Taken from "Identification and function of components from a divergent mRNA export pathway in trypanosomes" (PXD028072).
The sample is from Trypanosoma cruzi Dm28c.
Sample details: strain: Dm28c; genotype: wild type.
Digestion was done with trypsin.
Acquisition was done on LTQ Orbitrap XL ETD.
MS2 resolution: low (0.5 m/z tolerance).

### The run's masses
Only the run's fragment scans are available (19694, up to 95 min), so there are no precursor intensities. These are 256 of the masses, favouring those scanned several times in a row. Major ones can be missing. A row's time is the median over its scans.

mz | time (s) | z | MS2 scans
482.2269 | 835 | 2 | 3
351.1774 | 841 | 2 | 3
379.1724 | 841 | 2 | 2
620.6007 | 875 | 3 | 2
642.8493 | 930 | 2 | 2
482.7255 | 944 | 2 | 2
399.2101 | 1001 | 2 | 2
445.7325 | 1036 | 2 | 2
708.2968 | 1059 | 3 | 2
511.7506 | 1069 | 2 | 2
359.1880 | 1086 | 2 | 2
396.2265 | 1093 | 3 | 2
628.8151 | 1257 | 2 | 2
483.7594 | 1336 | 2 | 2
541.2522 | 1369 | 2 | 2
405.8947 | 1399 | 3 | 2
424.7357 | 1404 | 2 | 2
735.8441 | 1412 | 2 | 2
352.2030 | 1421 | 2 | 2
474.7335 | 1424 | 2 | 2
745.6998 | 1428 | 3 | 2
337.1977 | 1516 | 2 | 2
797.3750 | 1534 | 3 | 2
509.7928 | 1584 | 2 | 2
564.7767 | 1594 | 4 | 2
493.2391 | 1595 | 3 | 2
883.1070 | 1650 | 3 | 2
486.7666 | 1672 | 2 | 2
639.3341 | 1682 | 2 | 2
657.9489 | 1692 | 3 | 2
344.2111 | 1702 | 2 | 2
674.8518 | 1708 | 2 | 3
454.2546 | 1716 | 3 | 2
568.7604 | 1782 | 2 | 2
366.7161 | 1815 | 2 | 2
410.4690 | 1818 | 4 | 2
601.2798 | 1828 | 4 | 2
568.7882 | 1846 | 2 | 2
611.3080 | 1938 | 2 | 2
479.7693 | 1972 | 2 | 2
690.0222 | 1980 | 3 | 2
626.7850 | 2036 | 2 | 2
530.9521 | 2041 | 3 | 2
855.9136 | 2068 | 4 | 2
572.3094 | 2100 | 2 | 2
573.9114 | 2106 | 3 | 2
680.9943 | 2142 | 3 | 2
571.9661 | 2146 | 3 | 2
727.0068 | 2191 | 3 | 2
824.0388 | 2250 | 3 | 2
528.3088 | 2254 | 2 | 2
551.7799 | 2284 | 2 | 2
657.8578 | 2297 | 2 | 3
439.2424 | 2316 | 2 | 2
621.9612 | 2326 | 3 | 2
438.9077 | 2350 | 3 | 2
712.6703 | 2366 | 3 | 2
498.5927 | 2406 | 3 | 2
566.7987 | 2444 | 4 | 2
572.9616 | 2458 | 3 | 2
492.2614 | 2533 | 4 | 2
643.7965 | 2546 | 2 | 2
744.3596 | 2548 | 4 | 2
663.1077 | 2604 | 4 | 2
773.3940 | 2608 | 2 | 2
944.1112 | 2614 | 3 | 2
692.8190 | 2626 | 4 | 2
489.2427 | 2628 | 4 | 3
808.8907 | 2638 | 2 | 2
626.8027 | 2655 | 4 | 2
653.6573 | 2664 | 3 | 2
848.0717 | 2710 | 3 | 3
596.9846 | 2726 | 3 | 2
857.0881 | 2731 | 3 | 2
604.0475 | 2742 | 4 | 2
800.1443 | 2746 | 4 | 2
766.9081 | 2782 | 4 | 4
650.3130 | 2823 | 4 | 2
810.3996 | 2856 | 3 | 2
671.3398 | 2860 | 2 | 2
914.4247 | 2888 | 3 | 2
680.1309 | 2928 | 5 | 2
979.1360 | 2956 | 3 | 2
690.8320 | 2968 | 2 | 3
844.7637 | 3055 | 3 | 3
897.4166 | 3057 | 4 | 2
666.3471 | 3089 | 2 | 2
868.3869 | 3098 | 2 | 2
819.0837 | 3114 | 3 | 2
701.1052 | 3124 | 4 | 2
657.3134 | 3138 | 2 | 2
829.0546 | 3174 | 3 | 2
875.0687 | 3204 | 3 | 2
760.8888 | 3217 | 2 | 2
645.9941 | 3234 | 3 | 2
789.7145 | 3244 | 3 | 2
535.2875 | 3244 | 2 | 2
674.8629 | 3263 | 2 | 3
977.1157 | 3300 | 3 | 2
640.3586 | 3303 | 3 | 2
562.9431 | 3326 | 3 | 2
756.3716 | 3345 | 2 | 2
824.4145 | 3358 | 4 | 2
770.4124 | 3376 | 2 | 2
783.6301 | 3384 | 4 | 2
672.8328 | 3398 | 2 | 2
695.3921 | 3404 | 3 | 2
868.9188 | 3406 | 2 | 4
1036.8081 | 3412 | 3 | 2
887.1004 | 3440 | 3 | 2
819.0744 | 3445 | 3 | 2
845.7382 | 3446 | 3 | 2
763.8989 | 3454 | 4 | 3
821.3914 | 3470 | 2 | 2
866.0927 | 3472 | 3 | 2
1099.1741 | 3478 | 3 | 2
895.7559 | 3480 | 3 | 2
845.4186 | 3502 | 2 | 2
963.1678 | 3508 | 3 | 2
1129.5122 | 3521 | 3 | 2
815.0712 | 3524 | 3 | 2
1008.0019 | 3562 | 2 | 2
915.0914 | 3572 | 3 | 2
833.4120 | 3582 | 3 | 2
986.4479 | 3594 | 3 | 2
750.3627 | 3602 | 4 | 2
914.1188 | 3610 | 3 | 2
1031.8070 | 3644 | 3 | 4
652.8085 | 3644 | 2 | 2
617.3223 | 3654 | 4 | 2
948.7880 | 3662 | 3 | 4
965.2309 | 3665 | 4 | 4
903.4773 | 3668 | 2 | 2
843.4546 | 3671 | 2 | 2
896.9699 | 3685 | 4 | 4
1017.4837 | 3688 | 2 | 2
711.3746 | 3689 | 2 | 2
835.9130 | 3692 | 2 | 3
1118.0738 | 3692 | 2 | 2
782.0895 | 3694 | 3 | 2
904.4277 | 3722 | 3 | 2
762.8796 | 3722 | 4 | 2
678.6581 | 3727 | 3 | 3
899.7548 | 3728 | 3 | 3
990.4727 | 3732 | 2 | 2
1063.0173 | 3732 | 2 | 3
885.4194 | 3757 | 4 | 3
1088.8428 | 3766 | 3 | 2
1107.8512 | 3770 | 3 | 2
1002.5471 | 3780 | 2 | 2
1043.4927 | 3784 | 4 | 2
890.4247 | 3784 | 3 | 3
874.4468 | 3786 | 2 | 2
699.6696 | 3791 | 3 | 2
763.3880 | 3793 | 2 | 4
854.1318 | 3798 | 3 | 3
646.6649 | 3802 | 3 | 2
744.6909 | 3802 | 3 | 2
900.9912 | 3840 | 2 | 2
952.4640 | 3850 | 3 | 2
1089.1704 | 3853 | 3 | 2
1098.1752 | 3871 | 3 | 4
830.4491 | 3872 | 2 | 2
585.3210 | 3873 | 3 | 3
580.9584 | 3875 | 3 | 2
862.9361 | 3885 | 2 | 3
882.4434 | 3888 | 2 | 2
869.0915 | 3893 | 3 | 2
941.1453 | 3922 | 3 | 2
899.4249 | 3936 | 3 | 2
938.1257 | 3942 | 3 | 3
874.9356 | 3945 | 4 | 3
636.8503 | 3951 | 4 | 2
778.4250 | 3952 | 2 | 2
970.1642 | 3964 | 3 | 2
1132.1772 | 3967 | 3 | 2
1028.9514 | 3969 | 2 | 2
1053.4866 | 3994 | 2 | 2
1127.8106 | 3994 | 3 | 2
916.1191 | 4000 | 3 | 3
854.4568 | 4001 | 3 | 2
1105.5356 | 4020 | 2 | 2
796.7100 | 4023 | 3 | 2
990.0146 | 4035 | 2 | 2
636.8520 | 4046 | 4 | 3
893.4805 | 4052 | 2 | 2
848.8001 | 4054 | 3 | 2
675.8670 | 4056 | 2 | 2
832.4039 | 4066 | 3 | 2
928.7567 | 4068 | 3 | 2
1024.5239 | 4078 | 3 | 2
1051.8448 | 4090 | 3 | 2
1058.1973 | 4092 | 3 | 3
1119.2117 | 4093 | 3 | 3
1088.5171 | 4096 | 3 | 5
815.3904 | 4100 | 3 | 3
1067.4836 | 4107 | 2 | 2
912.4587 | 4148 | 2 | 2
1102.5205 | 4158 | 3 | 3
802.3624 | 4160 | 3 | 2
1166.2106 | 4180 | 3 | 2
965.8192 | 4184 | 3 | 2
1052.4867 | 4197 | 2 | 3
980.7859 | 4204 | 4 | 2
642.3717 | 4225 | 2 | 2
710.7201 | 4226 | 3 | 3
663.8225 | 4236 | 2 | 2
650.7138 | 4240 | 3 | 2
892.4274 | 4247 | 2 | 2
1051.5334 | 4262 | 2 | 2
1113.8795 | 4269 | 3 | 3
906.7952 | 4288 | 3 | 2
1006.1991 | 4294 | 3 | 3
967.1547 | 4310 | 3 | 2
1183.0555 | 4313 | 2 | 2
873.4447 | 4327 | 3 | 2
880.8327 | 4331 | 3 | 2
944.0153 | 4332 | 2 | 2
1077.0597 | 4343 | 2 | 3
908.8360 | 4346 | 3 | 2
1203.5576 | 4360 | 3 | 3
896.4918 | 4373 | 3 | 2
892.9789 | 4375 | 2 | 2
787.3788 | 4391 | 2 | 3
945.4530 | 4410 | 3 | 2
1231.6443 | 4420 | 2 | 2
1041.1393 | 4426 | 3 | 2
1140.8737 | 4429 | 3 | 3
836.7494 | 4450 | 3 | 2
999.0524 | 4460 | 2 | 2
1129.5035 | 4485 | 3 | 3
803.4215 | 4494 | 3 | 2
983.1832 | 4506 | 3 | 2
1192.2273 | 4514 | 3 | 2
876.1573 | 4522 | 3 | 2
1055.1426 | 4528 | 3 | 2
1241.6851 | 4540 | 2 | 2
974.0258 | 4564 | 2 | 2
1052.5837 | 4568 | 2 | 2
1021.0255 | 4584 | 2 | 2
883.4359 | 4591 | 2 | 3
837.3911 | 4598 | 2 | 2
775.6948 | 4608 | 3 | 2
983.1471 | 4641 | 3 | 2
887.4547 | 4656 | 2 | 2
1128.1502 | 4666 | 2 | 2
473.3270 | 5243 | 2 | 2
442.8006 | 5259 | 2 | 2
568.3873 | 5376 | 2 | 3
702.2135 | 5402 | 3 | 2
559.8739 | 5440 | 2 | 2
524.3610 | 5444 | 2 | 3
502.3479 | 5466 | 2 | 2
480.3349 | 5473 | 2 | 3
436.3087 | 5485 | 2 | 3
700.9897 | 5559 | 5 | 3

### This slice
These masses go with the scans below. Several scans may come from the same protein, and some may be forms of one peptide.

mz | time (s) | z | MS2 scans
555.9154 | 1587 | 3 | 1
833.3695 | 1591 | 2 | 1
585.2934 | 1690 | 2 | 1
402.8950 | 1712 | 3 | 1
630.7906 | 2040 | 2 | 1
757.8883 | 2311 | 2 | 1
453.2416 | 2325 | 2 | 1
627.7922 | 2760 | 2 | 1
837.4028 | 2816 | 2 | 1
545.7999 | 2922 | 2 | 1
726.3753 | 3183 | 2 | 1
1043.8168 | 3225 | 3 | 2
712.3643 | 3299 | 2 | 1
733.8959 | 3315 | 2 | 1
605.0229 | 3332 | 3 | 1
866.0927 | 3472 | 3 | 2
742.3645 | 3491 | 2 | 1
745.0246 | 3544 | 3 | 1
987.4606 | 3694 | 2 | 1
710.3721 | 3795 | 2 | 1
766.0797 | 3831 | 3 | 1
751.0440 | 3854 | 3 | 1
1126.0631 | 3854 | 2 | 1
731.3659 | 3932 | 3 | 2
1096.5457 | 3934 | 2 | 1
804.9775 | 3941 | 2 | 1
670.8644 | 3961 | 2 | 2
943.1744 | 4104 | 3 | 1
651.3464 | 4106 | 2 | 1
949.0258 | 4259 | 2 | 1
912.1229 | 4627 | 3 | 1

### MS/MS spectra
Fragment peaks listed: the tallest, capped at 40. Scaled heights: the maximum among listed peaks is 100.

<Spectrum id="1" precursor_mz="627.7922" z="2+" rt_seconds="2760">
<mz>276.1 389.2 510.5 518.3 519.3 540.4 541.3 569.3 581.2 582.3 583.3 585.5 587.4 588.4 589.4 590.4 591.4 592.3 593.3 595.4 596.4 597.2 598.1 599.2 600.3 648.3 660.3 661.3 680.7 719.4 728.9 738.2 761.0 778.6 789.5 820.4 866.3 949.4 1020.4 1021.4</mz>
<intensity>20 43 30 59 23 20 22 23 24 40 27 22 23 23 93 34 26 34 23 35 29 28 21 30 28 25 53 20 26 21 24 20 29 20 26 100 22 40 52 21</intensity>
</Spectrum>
Peptide matches:
- SFAEC[Carbamidomethyl]AAELTR | secure
Fragment annotation:
y_2	276.1
y_3	389.2
y_4	518.3
y_5	589.4
y_6	660.3
y_7	820.4
y_8	949.4
y_9	1020.4
b_8	866.3
b_6-H2O	648.3
y_4 isotope	519.3
y_5 isotope	590.4
y_6 isotope	661.3
y_9 isotope	1021.4

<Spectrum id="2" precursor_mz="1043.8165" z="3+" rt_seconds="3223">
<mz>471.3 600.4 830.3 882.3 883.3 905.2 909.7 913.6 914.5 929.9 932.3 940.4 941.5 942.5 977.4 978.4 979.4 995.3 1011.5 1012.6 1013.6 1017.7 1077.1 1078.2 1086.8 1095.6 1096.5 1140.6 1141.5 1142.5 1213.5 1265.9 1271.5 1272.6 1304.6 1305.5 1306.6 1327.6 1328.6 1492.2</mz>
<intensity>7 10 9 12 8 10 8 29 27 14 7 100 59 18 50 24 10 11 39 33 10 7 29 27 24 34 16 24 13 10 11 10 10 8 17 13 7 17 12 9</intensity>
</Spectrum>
Peptide matches:
- YAEEHSLFPTEPQEAEMEAPNEPLTAAK | probable
Fragment annotation:
y_6	600.4
y_9	940.4
y_9²⁺	471.3
y_10	1011.5
y_11	1140.6
y_12	1271.5
y_17²⁺	913.6
y_20²⁺	1077.1
b_7	830.3
b_8	977.4
b_11	1304.6
b_16²⁺	929.9
b_17²⁺	995.3
b_19²⁺	1095.6
b_22²⁺	1265.9
b_27²⁺	1492.2
y_9 isotope	941.5
b_8 isotope	978.4
y_11 isotope	1141.5
y_12 isotope	1272.6
b_11 isotope	1305.5

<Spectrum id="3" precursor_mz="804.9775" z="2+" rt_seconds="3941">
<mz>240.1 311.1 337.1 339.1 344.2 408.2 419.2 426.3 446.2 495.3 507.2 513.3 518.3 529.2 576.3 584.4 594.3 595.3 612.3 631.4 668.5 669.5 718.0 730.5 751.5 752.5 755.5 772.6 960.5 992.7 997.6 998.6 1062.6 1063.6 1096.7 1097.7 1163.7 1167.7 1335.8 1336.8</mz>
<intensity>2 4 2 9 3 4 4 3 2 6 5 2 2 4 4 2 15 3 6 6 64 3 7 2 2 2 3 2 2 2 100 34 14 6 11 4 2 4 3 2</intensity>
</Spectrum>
Peptide matches:
- SSVPAAVPVAVIVFPR | secure
Fragment annotation:
y_3	419.2
y_4	518.3
y_5	631.4
y_6	730.5
y_9	997.6
y_10	1096.7
y_11	1167.7
y_13	1335.8
y_13²⁺	668.5
y_14²⁺	718.0
b_6	513.3
b_7	612.3
b_6-H2O	495.3
b_7-H2O	594.3
b_11-H2O	960.5
y_9 isotope	998.6
y_10 isotope	1097.7
y_13 isotope	1336.8

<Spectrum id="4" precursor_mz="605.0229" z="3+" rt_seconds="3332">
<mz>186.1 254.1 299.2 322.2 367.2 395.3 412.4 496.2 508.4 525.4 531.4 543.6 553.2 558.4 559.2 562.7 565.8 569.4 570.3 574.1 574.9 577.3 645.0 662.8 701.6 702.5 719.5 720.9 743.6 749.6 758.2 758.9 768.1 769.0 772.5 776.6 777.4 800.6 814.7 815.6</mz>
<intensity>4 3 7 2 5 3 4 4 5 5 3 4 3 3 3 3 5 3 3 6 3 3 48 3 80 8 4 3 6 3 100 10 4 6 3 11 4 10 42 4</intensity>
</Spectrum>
Peptide matches:
- ANILILNSELNTITKR | probable
Fragment annotation:
y_9²⁺	531.4
y_11²⁺	645.0
y_12²⁺	701.6
y_13²⁺	758.2
y_14²⁺	814.7
b_2	186.1
b_3	299.2
b_4	412.4
b_5	525.4
b_4-NH3	395.3
b_5-NH3	508.4

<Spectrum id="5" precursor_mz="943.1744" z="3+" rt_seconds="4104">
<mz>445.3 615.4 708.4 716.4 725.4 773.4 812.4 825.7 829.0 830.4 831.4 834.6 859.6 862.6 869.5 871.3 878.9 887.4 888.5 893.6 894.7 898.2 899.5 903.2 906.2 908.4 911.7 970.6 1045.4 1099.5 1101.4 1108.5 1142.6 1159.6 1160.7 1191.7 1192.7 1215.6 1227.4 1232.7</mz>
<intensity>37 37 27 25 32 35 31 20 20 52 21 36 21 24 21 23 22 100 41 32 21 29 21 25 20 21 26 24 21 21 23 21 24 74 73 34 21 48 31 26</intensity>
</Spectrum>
Peptide matches:
- VGNDLLISVTM[Oxidation]PSIEVGVVGGGTGLAAQR as its M+1 isotope | probable
Fragment annotation:
y_4	445.3
y_6	615.4
y_7	716.4
y_8	773.4
y_9	830.4
y_10	887.4
y_13	1142.6
y_18²⁺	834.6
y_19²⁺	908.4
y_23²⁺	1108.5
b_7	725.4
b_8	812.4
b_9	911.7
b_11	1159.6
b_19²⁺	970.6
b_25²⁺	1191.7
b_26²⁺	1227.4
y_10-H2O	869.5
y_18-H2O²⁺	825.7
b_7-NH3	708.4
b_9-H2O	893.6
b_17-H2O²⁺	862.6
y_9 isotope	831.4
y_10 isotope	888.5
b_9-H2O isotope	894.7

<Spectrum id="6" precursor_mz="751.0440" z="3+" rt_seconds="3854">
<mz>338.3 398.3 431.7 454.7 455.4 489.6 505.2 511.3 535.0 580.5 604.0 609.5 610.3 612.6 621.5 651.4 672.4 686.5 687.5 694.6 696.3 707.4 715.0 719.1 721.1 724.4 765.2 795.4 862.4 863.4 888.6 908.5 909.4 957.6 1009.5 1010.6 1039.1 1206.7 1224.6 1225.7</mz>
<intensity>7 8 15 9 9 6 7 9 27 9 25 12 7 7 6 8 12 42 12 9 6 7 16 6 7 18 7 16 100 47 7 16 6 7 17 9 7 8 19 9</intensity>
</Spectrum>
Peptide matches:
- NPSLVNVALC[Carbamidomethyl]SSFPNAEIYR | secure
Fragment annotation:
y_2	338.3
y_4	580.5
y_5	651.4
y_7	862.4
y_7²⁺	431.7
y_8	1009.5
y_8²⁺	505.2
y_11²⁺	672.4
b_5	511.3
b_7	724.4
b_8	795.4
b_9	908.5
b_10²⁺	535.0
b_18²⁺	957.6
b_19²⁺	1039.1
b_7-NH3	707.4
b_12-H2O	1224.6
b_13-H2O²⁺	686.5
y_7 isotope	863.4
b_9 isotope	909.4
y_8 isotope	1010.6
b_12-H2O isotope	1225.7

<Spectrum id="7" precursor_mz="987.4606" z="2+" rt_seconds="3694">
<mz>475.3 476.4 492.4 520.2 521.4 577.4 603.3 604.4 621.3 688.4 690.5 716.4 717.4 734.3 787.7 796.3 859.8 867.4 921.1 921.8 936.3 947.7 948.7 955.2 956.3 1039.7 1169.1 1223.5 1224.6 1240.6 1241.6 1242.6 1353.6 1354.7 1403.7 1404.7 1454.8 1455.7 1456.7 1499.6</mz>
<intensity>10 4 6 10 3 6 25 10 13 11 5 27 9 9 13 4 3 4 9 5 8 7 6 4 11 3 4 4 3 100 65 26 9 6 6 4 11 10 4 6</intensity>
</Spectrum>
Peptide matches:
- [Gln->pyro-Glu]-QSALHTIPFENYDWNR | probable
Fragment annotation:
y_3	475.3
y_6	867.4
y_9	1240.6
y_10	1353.6
y_11	1454.8
b_5	520.2
b_6	621.3
b_7	734.3
b_13	1499.6
y_9-NH3	1223.5
b_6-H2O	603.3
b_7-H2O	716.4
a_5	492.4
y_3 isotope	476.4
b_5 isotope	521.4
b_6-H2O isotope	604.4
y_9-NH3 isotope	1224.6
y_9 isotope	1241.6
y_10 isotope	1354.7
y_11 isotope	1455.7

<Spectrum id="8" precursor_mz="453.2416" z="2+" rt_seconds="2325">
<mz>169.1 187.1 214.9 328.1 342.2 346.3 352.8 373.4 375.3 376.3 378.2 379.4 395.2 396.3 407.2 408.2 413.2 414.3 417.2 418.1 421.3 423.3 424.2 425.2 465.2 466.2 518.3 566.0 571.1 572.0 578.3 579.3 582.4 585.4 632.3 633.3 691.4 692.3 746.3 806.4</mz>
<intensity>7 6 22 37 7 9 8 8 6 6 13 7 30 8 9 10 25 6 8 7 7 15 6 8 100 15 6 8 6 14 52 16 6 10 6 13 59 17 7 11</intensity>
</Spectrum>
Peptide matches:
- VDLISAC[Carbamidomethyl]K | secure
Fragment annotation:
y_3	378.2
y_4	465.2
y_5	578.3
y_6	691.4
y_6²⁺	346.3
y_7	806.4
b_2	214.9
b_3	328.1
b_4-H2O	423.3
a_2	187.1
a_4	413.2
b_4-H2O isotope	424.2
y_4 isotope	466.2
y_5 isotope	579.3
y_6 isotope	692.3

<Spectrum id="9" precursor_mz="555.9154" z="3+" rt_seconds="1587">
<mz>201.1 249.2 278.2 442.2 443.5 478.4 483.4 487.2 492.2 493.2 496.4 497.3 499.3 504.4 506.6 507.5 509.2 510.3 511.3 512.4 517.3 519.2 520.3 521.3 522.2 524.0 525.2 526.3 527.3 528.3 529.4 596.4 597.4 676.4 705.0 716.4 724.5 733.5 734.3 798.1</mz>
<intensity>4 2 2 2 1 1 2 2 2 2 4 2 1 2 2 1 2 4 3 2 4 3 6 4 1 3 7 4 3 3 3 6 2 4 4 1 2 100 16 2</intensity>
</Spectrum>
Peptide matches:
- AEGGC[Carbamidomethyl]SLC[Carbamidomethyl]DASGRPTK | probable
Fragment annotation:
y_9²⁺	496.4
y_11²⁺	596.4
y_12²⁺	676.4
y_13²⁺	705.0
y_14²⁺	733.5
y_15²⁺	798.1
b_2	201.1

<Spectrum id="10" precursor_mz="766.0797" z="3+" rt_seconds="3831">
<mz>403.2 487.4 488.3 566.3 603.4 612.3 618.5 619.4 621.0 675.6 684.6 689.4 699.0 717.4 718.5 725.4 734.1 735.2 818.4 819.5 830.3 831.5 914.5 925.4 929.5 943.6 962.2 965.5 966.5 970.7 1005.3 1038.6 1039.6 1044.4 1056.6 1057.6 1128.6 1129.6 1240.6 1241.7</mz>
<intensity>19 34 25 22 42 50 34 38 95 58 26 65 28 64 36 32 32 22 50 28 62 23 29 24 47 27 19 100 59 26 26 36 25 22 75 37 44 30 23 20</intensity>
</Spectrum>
Peptide matches:
- AATLGGGSGASLIPTIVLNDQANR | probable
Fragment annotation:
y_5	603.4
y_6	717.4
y_8	929.5
y_11	1240.6
y_11²⁺	621.0
y_20²⁺	970.7
b_12	943.6
b_13	1056.6
b_16²⁺	684.6
b_12-H2O	925.4
b_16-H2O²⁺	675.6
y_13²⁺ or b_17²⁺	734.1
y_7 or b_11	830.3
y_6 isotope	718.5
b_13 isotope	1057.6
y_11 isotope	1241.7

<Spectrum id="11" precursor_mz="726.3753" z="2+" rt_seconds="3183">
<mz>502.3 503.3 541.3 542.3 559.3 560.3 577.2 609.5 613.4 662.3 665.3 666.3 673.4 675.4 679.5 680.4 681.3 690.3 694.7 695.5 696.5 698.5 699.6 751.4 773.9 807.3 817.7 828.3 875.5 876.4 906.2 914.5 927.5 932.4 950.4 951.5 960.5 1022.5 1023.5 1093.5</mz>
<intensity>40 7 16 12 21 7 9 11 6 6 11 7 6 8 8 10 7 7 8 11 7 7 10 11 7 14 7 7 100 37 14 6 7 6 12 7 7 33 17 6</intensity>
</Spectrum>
Peptide matches:
- LGSTAFPLYPEEK | probable
Fragment annotation:
y_4	502.3
y_5	665.3
y_7	875.5
y_8	1022.5
y_9	1093.5
b_6	577.2
b_9	950.4
b_6-H2O	559.3
b_9-H2O	932.4
y_4 isotope	503.3
b_6-H2O isotope	560.3
y_7 isotope	876.4
b_9 isotope	951.5
y_8 isotope	1023.5

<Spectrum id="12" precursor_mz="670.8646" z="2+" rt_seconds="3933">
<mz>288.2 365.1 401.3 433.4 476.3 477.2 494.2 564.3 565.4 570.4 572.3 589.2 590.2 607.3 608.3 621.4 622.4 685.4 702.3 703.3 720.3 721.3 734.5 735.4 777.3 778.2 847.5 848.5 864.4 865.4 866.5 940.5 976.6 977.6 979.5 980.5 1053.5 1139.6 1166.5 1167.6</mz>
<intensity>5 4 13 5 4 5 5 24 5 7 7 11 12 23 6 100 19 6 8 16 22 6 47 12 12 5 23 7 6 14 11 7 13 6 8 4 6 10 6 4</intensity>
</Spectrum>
Peptide matches:
- SNYELIGYLLR | secure
Fragment annotation:
y_2	288.2
y_3	401.3
y_4	564.3
y_5	621.4
y_6	734.5
y_7	847.5
y_8	976.6
y_9	1139.6
y_9²⁺	570.4
b_3	365.1
b_4	494.2
b_5	607.3
b_6	720.3
b_7	777.3
b_8	940.5
b_9	1053.5
b_10	1166.5
b_4-NH3	477.2
b_5-H2O	589.2
b_5-NH3	590.2
b_6-H2O	702.3
b_6-NH3	703.3
y_4 isotope	565.4
b_5 isotope	608.3
y_5 isotope	622.4
b_6 isotope	721.3
y_6 isotope	735.4
b_7 isotope	778.2
y_7 isotope	848.5
y_8 isotope	977.6
b_10 isotope	1167.6

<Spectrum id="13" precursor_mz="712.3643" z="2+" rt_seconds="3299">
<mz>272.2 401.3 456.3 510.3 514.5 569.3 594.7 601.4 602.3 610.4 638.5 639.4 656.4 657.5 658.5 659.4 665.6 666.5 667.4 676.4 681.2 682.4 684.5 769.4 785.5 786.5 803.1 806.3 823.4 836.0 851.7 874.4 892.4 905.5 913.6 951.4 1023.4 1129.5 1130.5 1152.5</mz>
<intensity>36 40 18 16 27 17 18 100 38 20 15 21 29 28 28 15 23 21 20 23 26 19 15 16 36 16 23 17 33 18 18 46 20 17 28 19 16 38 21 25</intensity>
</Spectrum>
Peptide matches:
- FFSEQALSLEPR | secure
Fragment annotation:
y_2	272.2
y_3	401.3
y_5	601.4
y_7	785.5
y_8	913.6
y_10	1129.5
b_7	823.4
b_9	1023.4
b_10	1152.5
b_8-H2O	892.4
y_5 isotope	602.3
y_7 isotope	786.5
y_10 isotope	1130.5

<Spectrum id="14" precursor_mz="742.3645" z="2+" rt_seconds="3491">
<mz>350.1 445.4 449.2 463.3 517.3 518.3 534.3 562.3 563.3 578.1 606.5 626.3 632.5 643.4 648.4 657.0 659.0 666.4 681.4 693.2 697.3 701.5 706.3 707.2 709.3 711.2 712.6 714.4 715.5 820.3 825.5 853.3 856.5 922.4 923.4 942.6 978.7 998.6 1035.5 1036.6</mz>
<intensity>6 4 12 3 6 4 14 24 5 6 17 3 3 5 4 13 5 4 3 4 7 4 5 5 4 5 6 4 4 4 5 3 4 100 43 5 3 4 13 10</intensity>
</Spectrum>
Peptide matches:
- GYEVLPYQDPFR | secure
Fragment annotation:
y_6	825.5
y_7	922.4
y_8	1035.5
b_3	350.1
b_4	449.2
b_5	562.3
y_4-NH3	517.3
y_4 or a_5	534.3
b_5 isotope	563.3
y_7 isotope	923.4
y_8 isotope	1036.6

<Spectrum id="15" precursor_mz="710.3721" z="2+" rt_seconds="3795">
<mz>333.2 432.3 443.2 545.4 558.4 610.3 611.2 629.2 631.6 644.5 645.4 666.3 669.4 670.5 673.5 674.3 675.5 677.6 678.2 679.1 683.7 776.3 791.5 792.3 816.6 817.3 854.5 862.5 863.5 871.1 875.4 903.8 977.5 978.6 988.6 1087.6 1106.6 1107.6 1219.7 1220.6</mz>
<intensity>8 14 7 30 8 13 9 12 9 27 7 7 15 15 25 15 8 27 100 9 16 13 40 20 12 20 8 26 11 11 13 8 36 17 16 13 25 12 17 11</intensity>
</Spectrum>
Peptide matches:
- ISIETAETIEWK | favoured
Fragment annotation:
y_2	333.2
y_8	977.5
y_9	1106.6
y_10	1219.7
y_10²⁺	610.3
b_4	443.2
b_10	1087.6
y_4-NH3	558.4
y_8 isotope	978.6
y_9 isotope	1107.6
y_10 isotope	1220.6

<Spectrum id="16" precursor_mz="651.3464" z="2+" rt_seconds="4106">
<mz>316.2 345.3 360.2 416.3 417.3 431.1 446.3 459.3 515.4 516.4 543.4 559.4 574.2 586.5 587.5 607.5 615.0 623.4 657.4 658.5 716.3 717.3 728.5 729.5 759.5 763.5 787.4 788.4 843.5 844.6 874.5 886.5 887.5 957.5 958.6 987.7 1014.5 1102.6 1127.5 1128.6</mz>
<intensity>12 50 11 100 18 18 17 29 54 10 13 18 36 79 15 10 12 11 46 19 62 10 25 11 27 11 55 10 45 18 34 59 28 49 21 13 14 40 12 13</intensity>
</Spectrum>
Peptide matches:
- [Gln->pyro-Glu]-QTFVDAAAVAGLR | secure
Fragment annotation:
y_3	345.3
y_4	416.3
y_5	515.4
y_6	586.5
y_7	657.4
y_8	728.5
y_9	843.5
b_3	360.2
b_4	459.3
b_5	574.2
b_7	716.3
b_8	787.4
b_9	886.5
b_10	957.5
b_11	1014.5
b_12	1127.5
a_4	431.1
y_4 isotope	417.3
y_5 isotope	516.4
y_6 isotope	587.5
y_7 isotope	658.5
b_7 isotope	717.3
y_8 isotope	729.5
b_8 isotope	788.4
y_9 isotope	844.6
b_9 isotope	887.5
b_10 isotope	958.6

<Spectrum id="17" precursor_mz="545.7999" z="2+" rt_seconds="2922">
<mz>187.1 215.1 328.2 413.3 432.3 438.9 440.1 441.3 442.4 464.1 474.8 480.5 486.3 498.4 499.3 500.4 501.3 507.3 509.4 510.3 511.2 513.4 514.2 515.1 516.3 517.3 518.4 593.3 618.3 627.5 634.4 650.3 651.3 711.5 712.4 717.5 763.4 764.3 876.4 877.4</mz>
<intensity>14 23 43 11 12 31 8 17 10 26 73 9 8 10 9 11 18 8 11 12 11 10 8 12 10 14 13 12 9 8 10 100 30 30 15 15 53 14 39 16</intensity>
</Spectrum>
Peptide matches:
- TLLLGEGMTR | secure
Fragment annotation:
y_4	464.1
y_5	593.3
y_6	650.3
y_7	763.4
y_8	876.4
y_8²⁺	438.9
b_2	215.1
b_3	328.2
b_4	441.3
b_5	498.4
b_6	627.5
a_2	187.1
a_4	413.3
y_6 isotope	651.3
y_7 isotope	764.3
y_8 isotope	877.4

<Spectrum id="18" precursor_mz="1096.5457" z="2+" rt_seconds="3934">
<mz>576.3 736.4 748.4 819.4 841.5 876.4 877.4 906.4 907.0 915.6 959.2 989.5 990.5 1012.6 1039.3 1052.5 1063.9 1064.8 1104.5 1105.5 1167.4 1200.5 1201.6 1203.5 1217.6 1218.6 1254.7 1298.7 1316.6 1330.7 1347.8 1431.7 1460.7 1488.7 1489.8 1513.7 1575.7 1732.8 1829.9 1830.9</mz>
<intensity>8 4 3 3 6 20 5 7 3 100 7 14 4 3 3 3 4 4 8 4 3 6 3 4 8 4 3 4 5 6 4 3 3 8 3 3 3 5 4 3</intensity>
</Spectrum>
Peptide matches:
- SSTSPPFGTLLDIGAGDGGVTSR | secure
Fragment annotation:
y_6	576.3
y_8	748.4
y_9	819.4
y_10	876.4
y_11	989.5
y_12	1104.5
y_13	1217.6
y_14	1330.7
y_15	1431.7
y_16	1488.7
y_18	1732.8
y_19²⁺	915.6
b_12	1203.5
b_13	1316.6
y_13-NH3	1200.5
b_13-H2O	1298.7
y_10 isotope	877.4
y_11 isotope	990.5
y_12 isotope	1105.5
y_13-NH3 isotope	1201.6
y_13 isotope	1218.6
y_16 isotope	1489.8

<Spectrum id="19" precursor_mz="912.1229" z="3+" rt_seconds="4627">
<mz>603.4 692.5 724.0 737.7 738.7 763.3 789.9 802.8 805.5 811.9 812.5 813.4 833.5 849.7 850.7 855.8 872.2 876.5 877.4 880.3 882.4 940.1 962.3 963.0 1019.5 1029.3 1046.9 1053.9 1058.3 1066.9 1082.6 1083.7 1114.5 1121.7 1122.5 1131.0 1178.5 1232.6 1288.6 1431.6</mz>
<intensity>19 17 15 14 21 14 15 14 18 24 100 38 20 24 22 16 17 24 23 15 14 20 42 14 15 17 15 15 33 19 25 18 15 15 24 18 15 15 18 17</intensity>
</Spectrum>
Peptide matches:
- GFAVVEPLM[Oxidation]NDVWFSLTPSLQDPR | uncertain
Fragment annotation:
y_7	812.5
y_12²⁺	724.0
y_18²⁺	1066.9
y_19²⁺	1131.0
b_6	603.4
b_12	1288.6
b_14²⁺	811.9
b_17²⁺	962.3
b_19²⁺	1053.9
y_7 isotope	813.4

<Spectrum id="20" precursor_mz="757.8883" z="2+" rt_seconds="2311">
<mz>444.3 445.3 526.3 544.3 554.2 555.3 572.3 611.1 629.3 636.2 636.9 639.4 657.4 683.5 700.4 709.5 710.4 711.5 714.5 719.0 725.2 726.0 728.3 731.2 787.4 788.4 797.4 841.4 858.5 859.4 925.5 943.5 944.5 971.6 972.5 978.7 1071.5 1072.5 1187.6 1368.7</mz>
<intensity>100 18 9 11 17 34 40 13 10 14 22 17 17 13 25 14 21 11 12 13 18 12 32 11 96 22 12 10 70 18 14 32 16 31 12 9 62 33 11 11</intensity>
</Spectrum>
Peptide matches:
- EVVSEIASQQPEAK | secure
Fragment annotation:
y_4	444.3
y_5	572.3
y_6	700.4
y_7	787.4
y_8	858.5
y_9	971.6
y_11	1187.6
b_5	544.3
b_6	657.4
b_7	728.3
b_9	943.5
b_10	1071.5
b_13	1368.7
y_5-H2O	554.2
y_5-NH3	555.3
y_8-NH3	841.4
b_5-H2O	526.3
b_6-H2O	639.4
b_7-H2O	710.4
b_8-H2O	797.4
b_9-H2O	925.5
a_6	629.3
y_4 isotope	445.3
b_7-H2O isotope	711.5
y_7 isotope	788.4
y_8 isotope	859.4
b_9 isotope	944.5
y_9 isotope	972.5
b_10 isotope	1072.5

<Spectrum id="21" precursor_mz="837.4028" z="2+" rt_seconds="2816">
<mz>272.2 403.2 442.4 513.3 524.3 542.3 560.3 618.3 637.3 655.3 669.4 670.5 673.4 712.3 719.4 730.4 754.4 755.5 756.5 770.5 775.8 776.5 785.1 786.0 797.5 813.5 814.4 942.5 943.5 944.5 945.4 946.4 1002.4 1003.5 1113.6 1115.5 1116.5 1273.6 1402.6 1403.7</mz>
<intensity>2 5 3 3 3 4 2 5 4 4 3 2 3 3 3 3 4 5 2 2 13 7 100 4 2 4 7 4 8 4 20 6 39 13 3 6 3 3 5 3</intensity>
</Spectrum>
Peptide matches: no reliable match

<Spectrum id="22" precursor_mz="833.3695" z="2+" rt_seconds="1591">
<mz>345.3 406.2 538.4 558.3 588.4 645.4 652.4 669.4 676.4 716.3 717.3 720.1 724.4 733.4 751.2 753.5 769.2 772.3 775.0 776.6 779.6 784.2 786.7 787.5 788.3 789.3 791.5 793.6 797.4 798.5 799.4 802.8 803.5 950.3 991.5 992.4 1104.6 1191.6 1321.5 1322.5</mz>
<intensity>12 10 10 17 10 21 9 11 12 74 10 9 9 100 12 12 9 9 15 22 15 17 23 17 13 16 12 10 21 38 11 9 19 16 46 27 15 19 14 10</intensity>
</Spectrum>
Peptide matches:
- AEGGC[Carbamidomethyl]SLC[Carbamidomethyl]DASGRPTK | secure
Fragment annotation:
y_3	345.3
y_5	558.3
y_6	645.4
y_7	716.3
y_9	991.5
y_10	1104.6
y_11	1191.6
y_12²⁺	676.4
y_14²⁺	733.4
b_9	950.3
b_13	1321.5
y_7 isotope	717.3
y_9 isotope	992.4
b_13 isotope	1322.5

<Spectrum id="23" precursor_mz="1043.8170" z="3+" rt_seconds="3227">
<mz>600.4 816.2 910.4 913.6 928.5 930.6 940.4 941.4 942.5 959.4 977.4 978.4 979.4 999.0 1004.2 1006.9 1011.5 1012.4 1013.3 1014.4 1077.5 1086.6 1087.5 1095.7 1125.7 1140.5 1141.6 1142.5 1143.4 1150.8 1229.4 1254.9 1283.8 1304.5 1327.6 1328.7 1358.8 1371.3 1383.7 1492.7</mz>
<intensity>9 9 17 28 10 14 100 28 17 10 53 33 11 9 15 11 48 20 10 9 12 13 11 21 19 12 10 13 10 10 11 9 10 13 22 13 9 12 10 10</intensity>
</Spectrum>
The same precursor as scan 2 and at about the same time. The peaks in common include scan 2's b_8, b_11, b_19²⁺, y_6, y_9, y_10, y_11 and y_17²⁺.
Peptide matches:
- YAEEHSLFPTEPQEAEMEAPNEPLTAAK | probable
Fragment annotation:
y_6	600.4
y_9	940.4
y_10	1011.5
y_11	1140.5
y_17²⁺	913.6
y_21²⁺	1150.8
y_25²⁺	1383.7
b_8	977.4
b_11	1304.5
b_19²⁺	1095.7
b_8-H2O	959.4
b_19-H2O²⁺	1086.6
y_9 isotope	941.4
b_8 isotope	978.4
y_10 isotope	1012.4
y_11 isotope	1141.6

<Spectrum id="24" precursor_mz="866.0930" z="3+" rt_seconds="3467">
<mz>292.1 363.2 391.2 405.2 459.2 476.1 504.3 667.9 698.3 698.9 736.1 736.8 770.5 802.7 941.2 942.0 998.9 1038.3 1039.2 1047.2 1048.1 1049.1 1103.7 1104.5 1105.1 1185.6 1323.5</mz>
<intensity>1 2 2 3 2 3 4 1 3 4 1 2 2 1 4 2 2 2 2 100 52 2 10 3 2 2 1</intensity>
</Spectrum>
Peptide matches:
- VGAYIPDC[Carbamidomethyl]C[Carbamidomethyl]LLGGIHAEGPVINDR | probable
Fragment annotation:
y_17²⁺	941.2
y_19²⁺	1047.2
y_20²⁺	1103.7
b_4	391.2
b_5	504.3

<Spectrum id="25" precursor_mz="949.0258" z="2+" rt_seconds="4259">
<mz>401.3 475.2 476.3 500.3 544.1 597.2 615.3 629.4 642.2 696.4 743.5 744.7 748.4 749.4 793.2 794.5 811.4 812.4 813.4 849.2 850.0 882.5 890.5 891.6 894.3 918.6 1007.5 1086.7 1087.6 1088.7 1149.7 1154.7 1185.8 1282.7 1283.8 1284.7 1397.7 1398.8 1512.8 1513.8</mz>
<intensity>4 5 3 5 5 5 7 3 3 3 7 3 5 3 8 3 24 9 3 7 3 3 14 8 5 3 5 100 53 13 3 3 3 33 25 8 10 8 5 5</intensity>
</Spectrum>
Peptide matches:
- SLLADDPVPVFNEVIIR | secure
Fragment annotation:
y_3	401.3
y_5	629.4
y_6	743.5
y_7	890.5
y_9	1086.7
y_10	1185.8
y_11	1282.7
y_13	1512.8
y_15²⁺	849.2
b_6	615.3
b_8	811.4
b_10	1007.5
b_11	1154.7
b_6-H2O	597.2
b_8-NH3	794.5
b_13 or y_12	1397.7
y_6 isotope	744.7
b_8 isotope	812.4
y_7 isotope	891.6
y_9 isotope	1087.6
y_11 isotope	1283.8
y_13 isotope	1513.8

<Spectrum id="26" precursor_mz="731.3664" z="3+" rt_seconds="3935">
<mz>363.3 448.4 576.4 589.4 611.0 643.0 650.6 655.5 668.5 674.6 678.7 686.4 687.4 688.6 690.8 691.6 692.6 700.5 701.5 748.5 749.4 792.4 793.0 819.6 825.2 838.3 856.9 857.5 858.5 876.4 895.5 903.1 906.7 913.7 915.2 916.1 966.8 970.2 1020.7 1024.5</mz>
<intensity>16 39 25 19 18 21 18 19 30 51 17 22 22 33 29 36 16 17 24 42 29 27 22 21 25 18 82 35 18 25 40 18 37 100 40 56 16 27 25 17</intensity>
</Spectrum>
The same neutral mass as scan 18, at another charge and at about the same time. The peaks in common include scan 18's y_6, y_8, y_9 and y_10.
Peptide matches:
- SSTSPPFGTLLDIGAGDGGVTSR | probable
Fragment annotation:
y_6	576.4
y_7	691.6
y_8	748.5
y_9	819.6
y_10	876.4
b_7-H2O	686.4
b_14-H2O²⁺	678.7
y_3 or b_4	363.3
b_20-H2O²⁺ or y_19-H2O²⁺	906.7
y_7 isotope	692.6

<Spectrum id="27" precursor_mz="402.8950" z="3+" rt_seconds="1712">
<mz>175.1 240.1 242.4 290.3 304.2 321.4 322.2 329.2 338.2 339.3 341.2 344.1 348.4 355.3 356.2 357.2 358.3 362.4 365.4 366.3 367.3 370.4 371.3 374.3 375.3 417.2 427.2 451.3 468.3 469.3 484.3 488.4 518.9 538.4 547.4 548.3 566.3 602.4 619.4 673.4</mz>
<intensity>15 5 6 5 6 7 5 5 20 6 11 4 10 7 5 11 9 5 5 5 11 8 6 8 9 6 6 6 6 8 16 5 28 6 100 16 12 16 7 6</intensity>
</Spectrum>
Peptide matches:
- LGVRPSLGHDR | secure
Fragment annotation:
y_1	175.1
y_3	427.2
y_4	484.3
y_8²⁺	469.3
y_9²⁺	518.9
y_10²⁺	547.4
b_7²⁺	362.4

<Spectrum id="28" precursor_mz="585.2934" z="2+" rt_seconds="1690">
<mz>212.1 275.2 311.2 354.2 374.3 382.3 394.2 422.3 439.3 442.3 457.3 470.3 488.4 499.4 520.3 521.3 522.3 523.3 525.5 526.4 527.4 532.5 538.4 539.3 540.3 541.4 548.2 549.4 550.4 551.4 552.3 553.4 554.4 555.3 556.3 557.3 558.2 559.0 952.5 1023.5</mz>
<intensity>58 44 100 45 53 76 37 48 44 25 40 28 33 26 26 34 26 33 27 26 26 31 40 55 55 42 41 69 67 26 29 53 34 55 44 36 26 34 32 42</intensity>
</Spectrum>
Peptide matches:
- RDELTSYSAK | probable
Fragment annotation:
y_5	555.3
b_8	952.5
b_9	1023.5

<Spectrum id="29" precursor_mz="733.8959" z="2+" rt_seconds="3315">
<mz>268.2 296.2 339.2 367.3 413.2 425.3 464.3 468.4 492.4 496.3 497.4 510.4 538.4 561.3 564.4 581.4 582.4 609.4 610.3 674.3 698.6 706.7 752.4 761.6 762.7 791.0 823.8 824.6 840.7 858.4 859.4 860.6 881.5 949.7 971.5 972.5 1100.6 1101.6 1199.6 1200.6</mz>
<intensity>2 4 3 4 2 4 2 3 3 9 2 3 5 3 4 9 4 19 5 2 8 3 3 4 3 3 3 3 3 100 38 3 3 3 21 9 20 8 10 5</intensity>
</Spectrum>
Peptide matches:
- APVVELPSLEEAGR | secure
Fragment annotation:
y_5	561.3
y_6	674.3
y_8	858.4
y_9	971.5
y_10	1100.6
y_11	1199.6
y_13²⁺	698.6
b_3	268.2
b_4	367.3
b_5	496.3
b_6	609.4
a_4	339.2
a_5	468.4
a_6	581.4
b_5 isotope	497.4
b_6 isotope	610.3
y_8 isotope	859.4
y_9 isotope	972.5
y_10 isotope	1101.6
y_11 isotope	1200.6

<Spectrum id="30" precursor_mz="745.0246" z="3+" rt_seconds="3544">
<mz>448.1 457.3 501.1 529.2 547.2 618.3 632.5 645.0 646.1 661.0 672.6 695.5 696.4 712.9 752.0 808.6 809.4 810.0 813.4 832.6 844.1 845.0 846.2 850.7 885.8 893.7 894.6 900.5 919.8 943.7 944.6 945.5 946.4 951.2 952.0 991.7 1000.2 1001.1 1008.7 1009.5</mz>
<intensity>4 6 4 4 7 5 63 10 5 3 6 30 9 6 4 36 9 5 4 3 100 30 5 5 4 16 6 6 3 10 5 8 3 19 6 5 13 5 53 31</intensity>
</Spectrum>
Peptide matches:
- GC[Carbamidomethyl]DDVALITDC[Carbamidomethyl]ISENLPGKR | secure
Fragment annotation:
y_4	457.3
y_8	900.5
y_11²⁺	645.0
y_12²⁺	695.5
y_13²⁺	752.0
y_14²⁺	808.6
y_15²⁺	844.1
y_16²⁺	893.7
y_17²⁺	951.2
y_18²⁺	1008.7
b_4	448.1
b_5	547.2
b_6	618.3
b_9	945.5
b_5-H2O	529.2
b_9 isotope	946.4

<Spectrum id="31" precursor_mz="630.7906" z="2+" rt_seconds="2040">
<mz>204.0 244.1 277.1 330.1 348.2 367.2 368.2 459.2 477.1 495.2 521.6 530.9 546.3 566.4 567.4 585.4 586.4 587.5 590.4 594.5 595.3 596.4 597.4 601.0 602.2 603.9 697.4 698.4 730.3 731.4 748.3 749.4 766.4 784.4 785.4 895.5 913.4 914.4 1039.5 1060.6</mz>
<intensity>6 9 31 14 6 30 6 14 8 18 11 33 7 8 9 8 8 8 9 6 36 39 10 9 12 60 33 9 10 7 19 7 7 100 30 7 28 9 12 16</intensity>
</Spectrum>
Peptide matches:
- EAFESTTQYGK | secure
Fragment annotation:
y_3	367.2
y_4	495.2
y_5	596.4
y_6	697.4
y_7	784.4
y_8	913.4
y_9	1060.6
y_9²⁺	530.9
y_10²⁺	566.4
b_3	348.2
b_4	477.1
y_8-H2O	895.5
b_3-H2O	330.1
b_4-H2O	459.2
b_5-H2O	546.3
b_7-H2O	748.3
b_9-H2O	1039.5
y_3 isotope	368.2
y_5 isotope	597.4
y_6 isotope	698.4
b_7-H2O isotope	749.4
y_7 isotope	785.4
y_8 isotope	914.4

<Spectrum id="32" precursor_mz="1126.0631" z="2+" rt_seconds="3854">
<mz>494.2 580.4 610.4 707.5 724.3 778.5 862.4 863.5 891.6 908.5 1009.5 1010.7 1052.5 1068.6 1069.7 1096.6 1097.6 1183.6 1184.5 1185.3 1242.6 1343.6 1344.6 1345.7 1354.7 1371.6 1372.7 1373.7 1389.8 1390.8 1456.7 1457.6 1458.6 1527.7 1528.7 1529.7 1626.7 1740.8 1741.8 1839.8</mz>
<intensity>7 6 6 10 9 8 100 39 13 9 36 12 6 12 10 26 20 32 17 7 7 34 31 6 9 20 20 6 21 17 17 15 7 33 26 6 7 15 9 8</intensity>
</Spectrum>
The same neutral mass as scan 6, at another charge and at about the same time. The peaks in common include scan 6's b_7, b_9, y_4, y_7 and y_8.
Peptide matches:
- NPSLVNVALC[Carbamidomethyl]SSFPNAEIYR | secure
Fragment annotation:
y_4	580.4
y_7	862.4
y_8	1009.5
y_9	1096.6
y_10	1183.6
y_11	1343.6
y_12	1456.7
y_13	1527.7
y_14	1626.7
y_15	1740.8
y_16	1839.8
b_7	724.3
b_9	908.5
b_10	1068.6
b_12	1242.6
b_13	1389.8
b_5-NH3	494.2
b_7-NH3	707.5
b_8-NH3	778.5
b_9-NH3	891.6
b_13-H2O	1371.6
b_13-NH3	1372.7
y_7 isotope	863.5
y_8 isotope	1010.7
b_10 isotope	1069.7
y_9 isotope	1097.6
y_10 isotope	1184.5
y_11 isotope	1344.6
b_13-NH3 isotope	1373.7
b_13 isotope	1390.8
y_12 isotope	1457.6
y_13 isotope	1528.7
y_15 isotope	1741.8

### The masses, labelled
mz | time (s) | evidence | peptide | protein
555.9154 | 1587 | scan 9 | AEGGC[Carbamidomethyl]SLC[Carbamidomethyl]DASGRPTK | N-acetylglucosamine-6-phosphate deacetylase-like protein (V5C012)
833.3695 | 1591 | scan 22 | AEGGC[Carbamidomethyl]SLC[Carbamidomethyl]DASGRPTK | N-acetylglucosamine-6-phosphate deacetylase-like protein (V5C012)
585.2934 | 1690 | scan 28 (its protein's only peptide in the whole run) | RDELTSYSAK | Signal recognition particle receptor subunit beta (V5BF36) (rests on one peptide)
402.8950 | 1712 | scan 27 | LGVRPSLGHDR | N-acetylglucosamine-6-phosphate deacetylase-like protein (V5C012)
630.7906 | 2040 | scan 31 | EAFESTTQYGK | 3-hydroxy-3-methylglutaryl coenzyme A reductase (V5B780)
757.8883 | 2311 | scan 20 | EVVSEIASQQPEAK | 3-hydroxy-3-methylglutaryl coenzyme A reductase (V5B780)
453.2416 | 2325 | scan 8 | VDLISAC[Carbamidomethyl]K | N-acetylglucosamine-6-phosphate deacetylase-like protein (V5C012)
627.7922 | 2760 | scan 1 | SFAEC[Carbamidomethyl]AAELTR | Uncharacterized protein (V5B9T6)
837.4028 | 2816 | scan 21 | unknown | -
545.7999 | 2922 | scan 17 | TLLLGEGMTR | 3-hydroxy-3-methylglutaryl coenzyme A reductase (V5B780)
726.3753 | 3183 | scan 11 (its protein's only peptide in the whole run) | LGSTAFPLYPEEK | Major vault protein (V5BPE1) (rests on one peptide)
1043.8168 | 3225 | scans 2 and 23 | YAEEHSLFPTEPQEAEMEAPNEPLTAAK | Uncharacterized protein (V5B9T6)
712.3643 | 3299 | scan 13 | FFSEQALSLEPR | Heat shock protein 70 (Hsp70) (V5DD81)
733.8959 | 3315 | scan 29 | APVVELPSLEEAGR | 3-hydroxy-3-methylglutaryl coenzyme A reductase (V5B780)
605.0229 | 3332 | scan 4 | ANILILNSELNTITKR | N-acetylglucosamine-6-phosphate deacetylase-like protein (V5C012)
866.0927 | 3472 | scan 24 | VGAYIPDC[Carbamidomethyl]C[Carbamidomethyl]LLGGIHAEGPVINDR | N-acetylglucosamine-6-phosphate deacetylase-like protein (V5C012)
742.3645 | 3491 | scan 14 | GYEVLPYQDPFR | DREV methyltransferase (V5DQR7)
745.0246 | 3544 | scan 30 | GC[Carbamidomethyl]DDVALITDC[Carbamidomethyl]ISENLPGKR | N-acetylglucosamine-6-phosphate deacetylase-like protein (V5C012)
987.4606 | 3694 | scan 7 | [Gln->pyro-Glu]-QSALHTIPFENYDWNR | 3-hydroxy-3-methylglutaryl coenzyme A reductase (V5B780)
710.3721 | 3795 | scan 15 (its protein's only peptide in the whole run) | ISIETAETIEWK (uncertain) | Uncharacterized protein (V5BGG0), if the peptide is right (rests on one peptide)
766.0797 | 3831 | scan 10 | AATLGGGSGASLIPTIVLNDQANR | Heat shock protein 70 (Hsp70) (V5DD81)
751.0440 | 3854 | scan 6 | NPSLVNVALC[Carbamidomethyl]SSFPNAEIYR | N-acetylglucosamine-6-phosphate deacetylase-like protein (V5C012)
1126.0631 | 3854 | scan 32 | NPSLVNVALC[Carbamidomethyl]SSFPNAEIYR | N-acetylglucosamine-6-phosphate deacetylase-like protein (V5C012)
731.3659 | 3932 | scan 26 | SSTSPPFGTLLDIGAGDGGVTSR | DREV methyltransferase (V5DQR7)
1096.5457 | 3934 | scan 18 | SSTSPPFGTLLDIGAGDGGVTSR | DREV methyltransferase (V5DQR7)
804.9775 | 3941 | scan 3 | SSVPAAVPVAVIVFPR | Uncharacterized protein (V5B9T6)
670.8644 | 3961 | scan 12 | SNYELIGYLLR | N-acetylglucosamine-6-phosphate deacetylase-like protein (V5C012)
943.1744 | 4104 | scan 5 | VGNDLLISVTM[Oxidation]PSIEVGVVGGGTGLAAQR as its M+1 isotope | 3-hydroxy-3-methylglutaryl coenzyme A reductase (V5B780)
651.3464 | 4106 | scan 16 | [Gln->pyro-Glu]-QTFVDAAAVAGLR | Heat shock protein 70 (Hsp70) (V5DD81)
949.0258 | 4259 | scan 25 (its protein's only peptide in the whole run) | SLLADDPVPVFNEVIIR | Uncharacterized protein (V5BLQ8) (rests on one peptide)
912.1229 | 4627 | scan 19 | GFAVVEPLM[Oxidation]NDVWFSLTPSLQDPR (uncertain) | Heat shock protein 70 (Hsp70) (V5DD81), if the peptide is right

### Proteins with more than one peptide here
- Scans 1, 2, 3 and 23: 3 peptides of Uncharacterized protein (TCDM_01120, V5B9T6). These scans cover residues 128-155, 241-256 and 353-363 of its 514 residues.
- Scans 4, 6, 8, 9, 12, 22, 24, 27, 30 and 32: 8 peptides of N-acetylglucosamine-6-phosphate deacetylase-like protein (TCDM_01242, V5C012). These scans cover residues 128-151, 189-210, 249-268, 297-316, 328-343, 365-372 and 396-411 of its 433 residues.
- Scans 5, 7, 17, 20, 29 and 31: 6 peptides of 3-hydroxy-3-methylglutaryl coenzyme A reductase (TCDM_02105, V5B780). These scans cover residues 56-69, 72-87, 147-170, 184-194 and 348-376 of its 435 residues.
- Scans 10, 13 and 16: 3 peptides of Heat shock protein 70 (Hsp70) (TCDM_06223, V5DD81). These scans cover residues 72-95, 120-131 and 250-262 of its 812 residues. Scan 19 may belong here too.
- Scans 14, 18 and 26: 2 peptides of DREV methyltransferase (TCDM_01493, V5DQR7). These scans cover residues 108-130 and 155-166 of its 314 residues.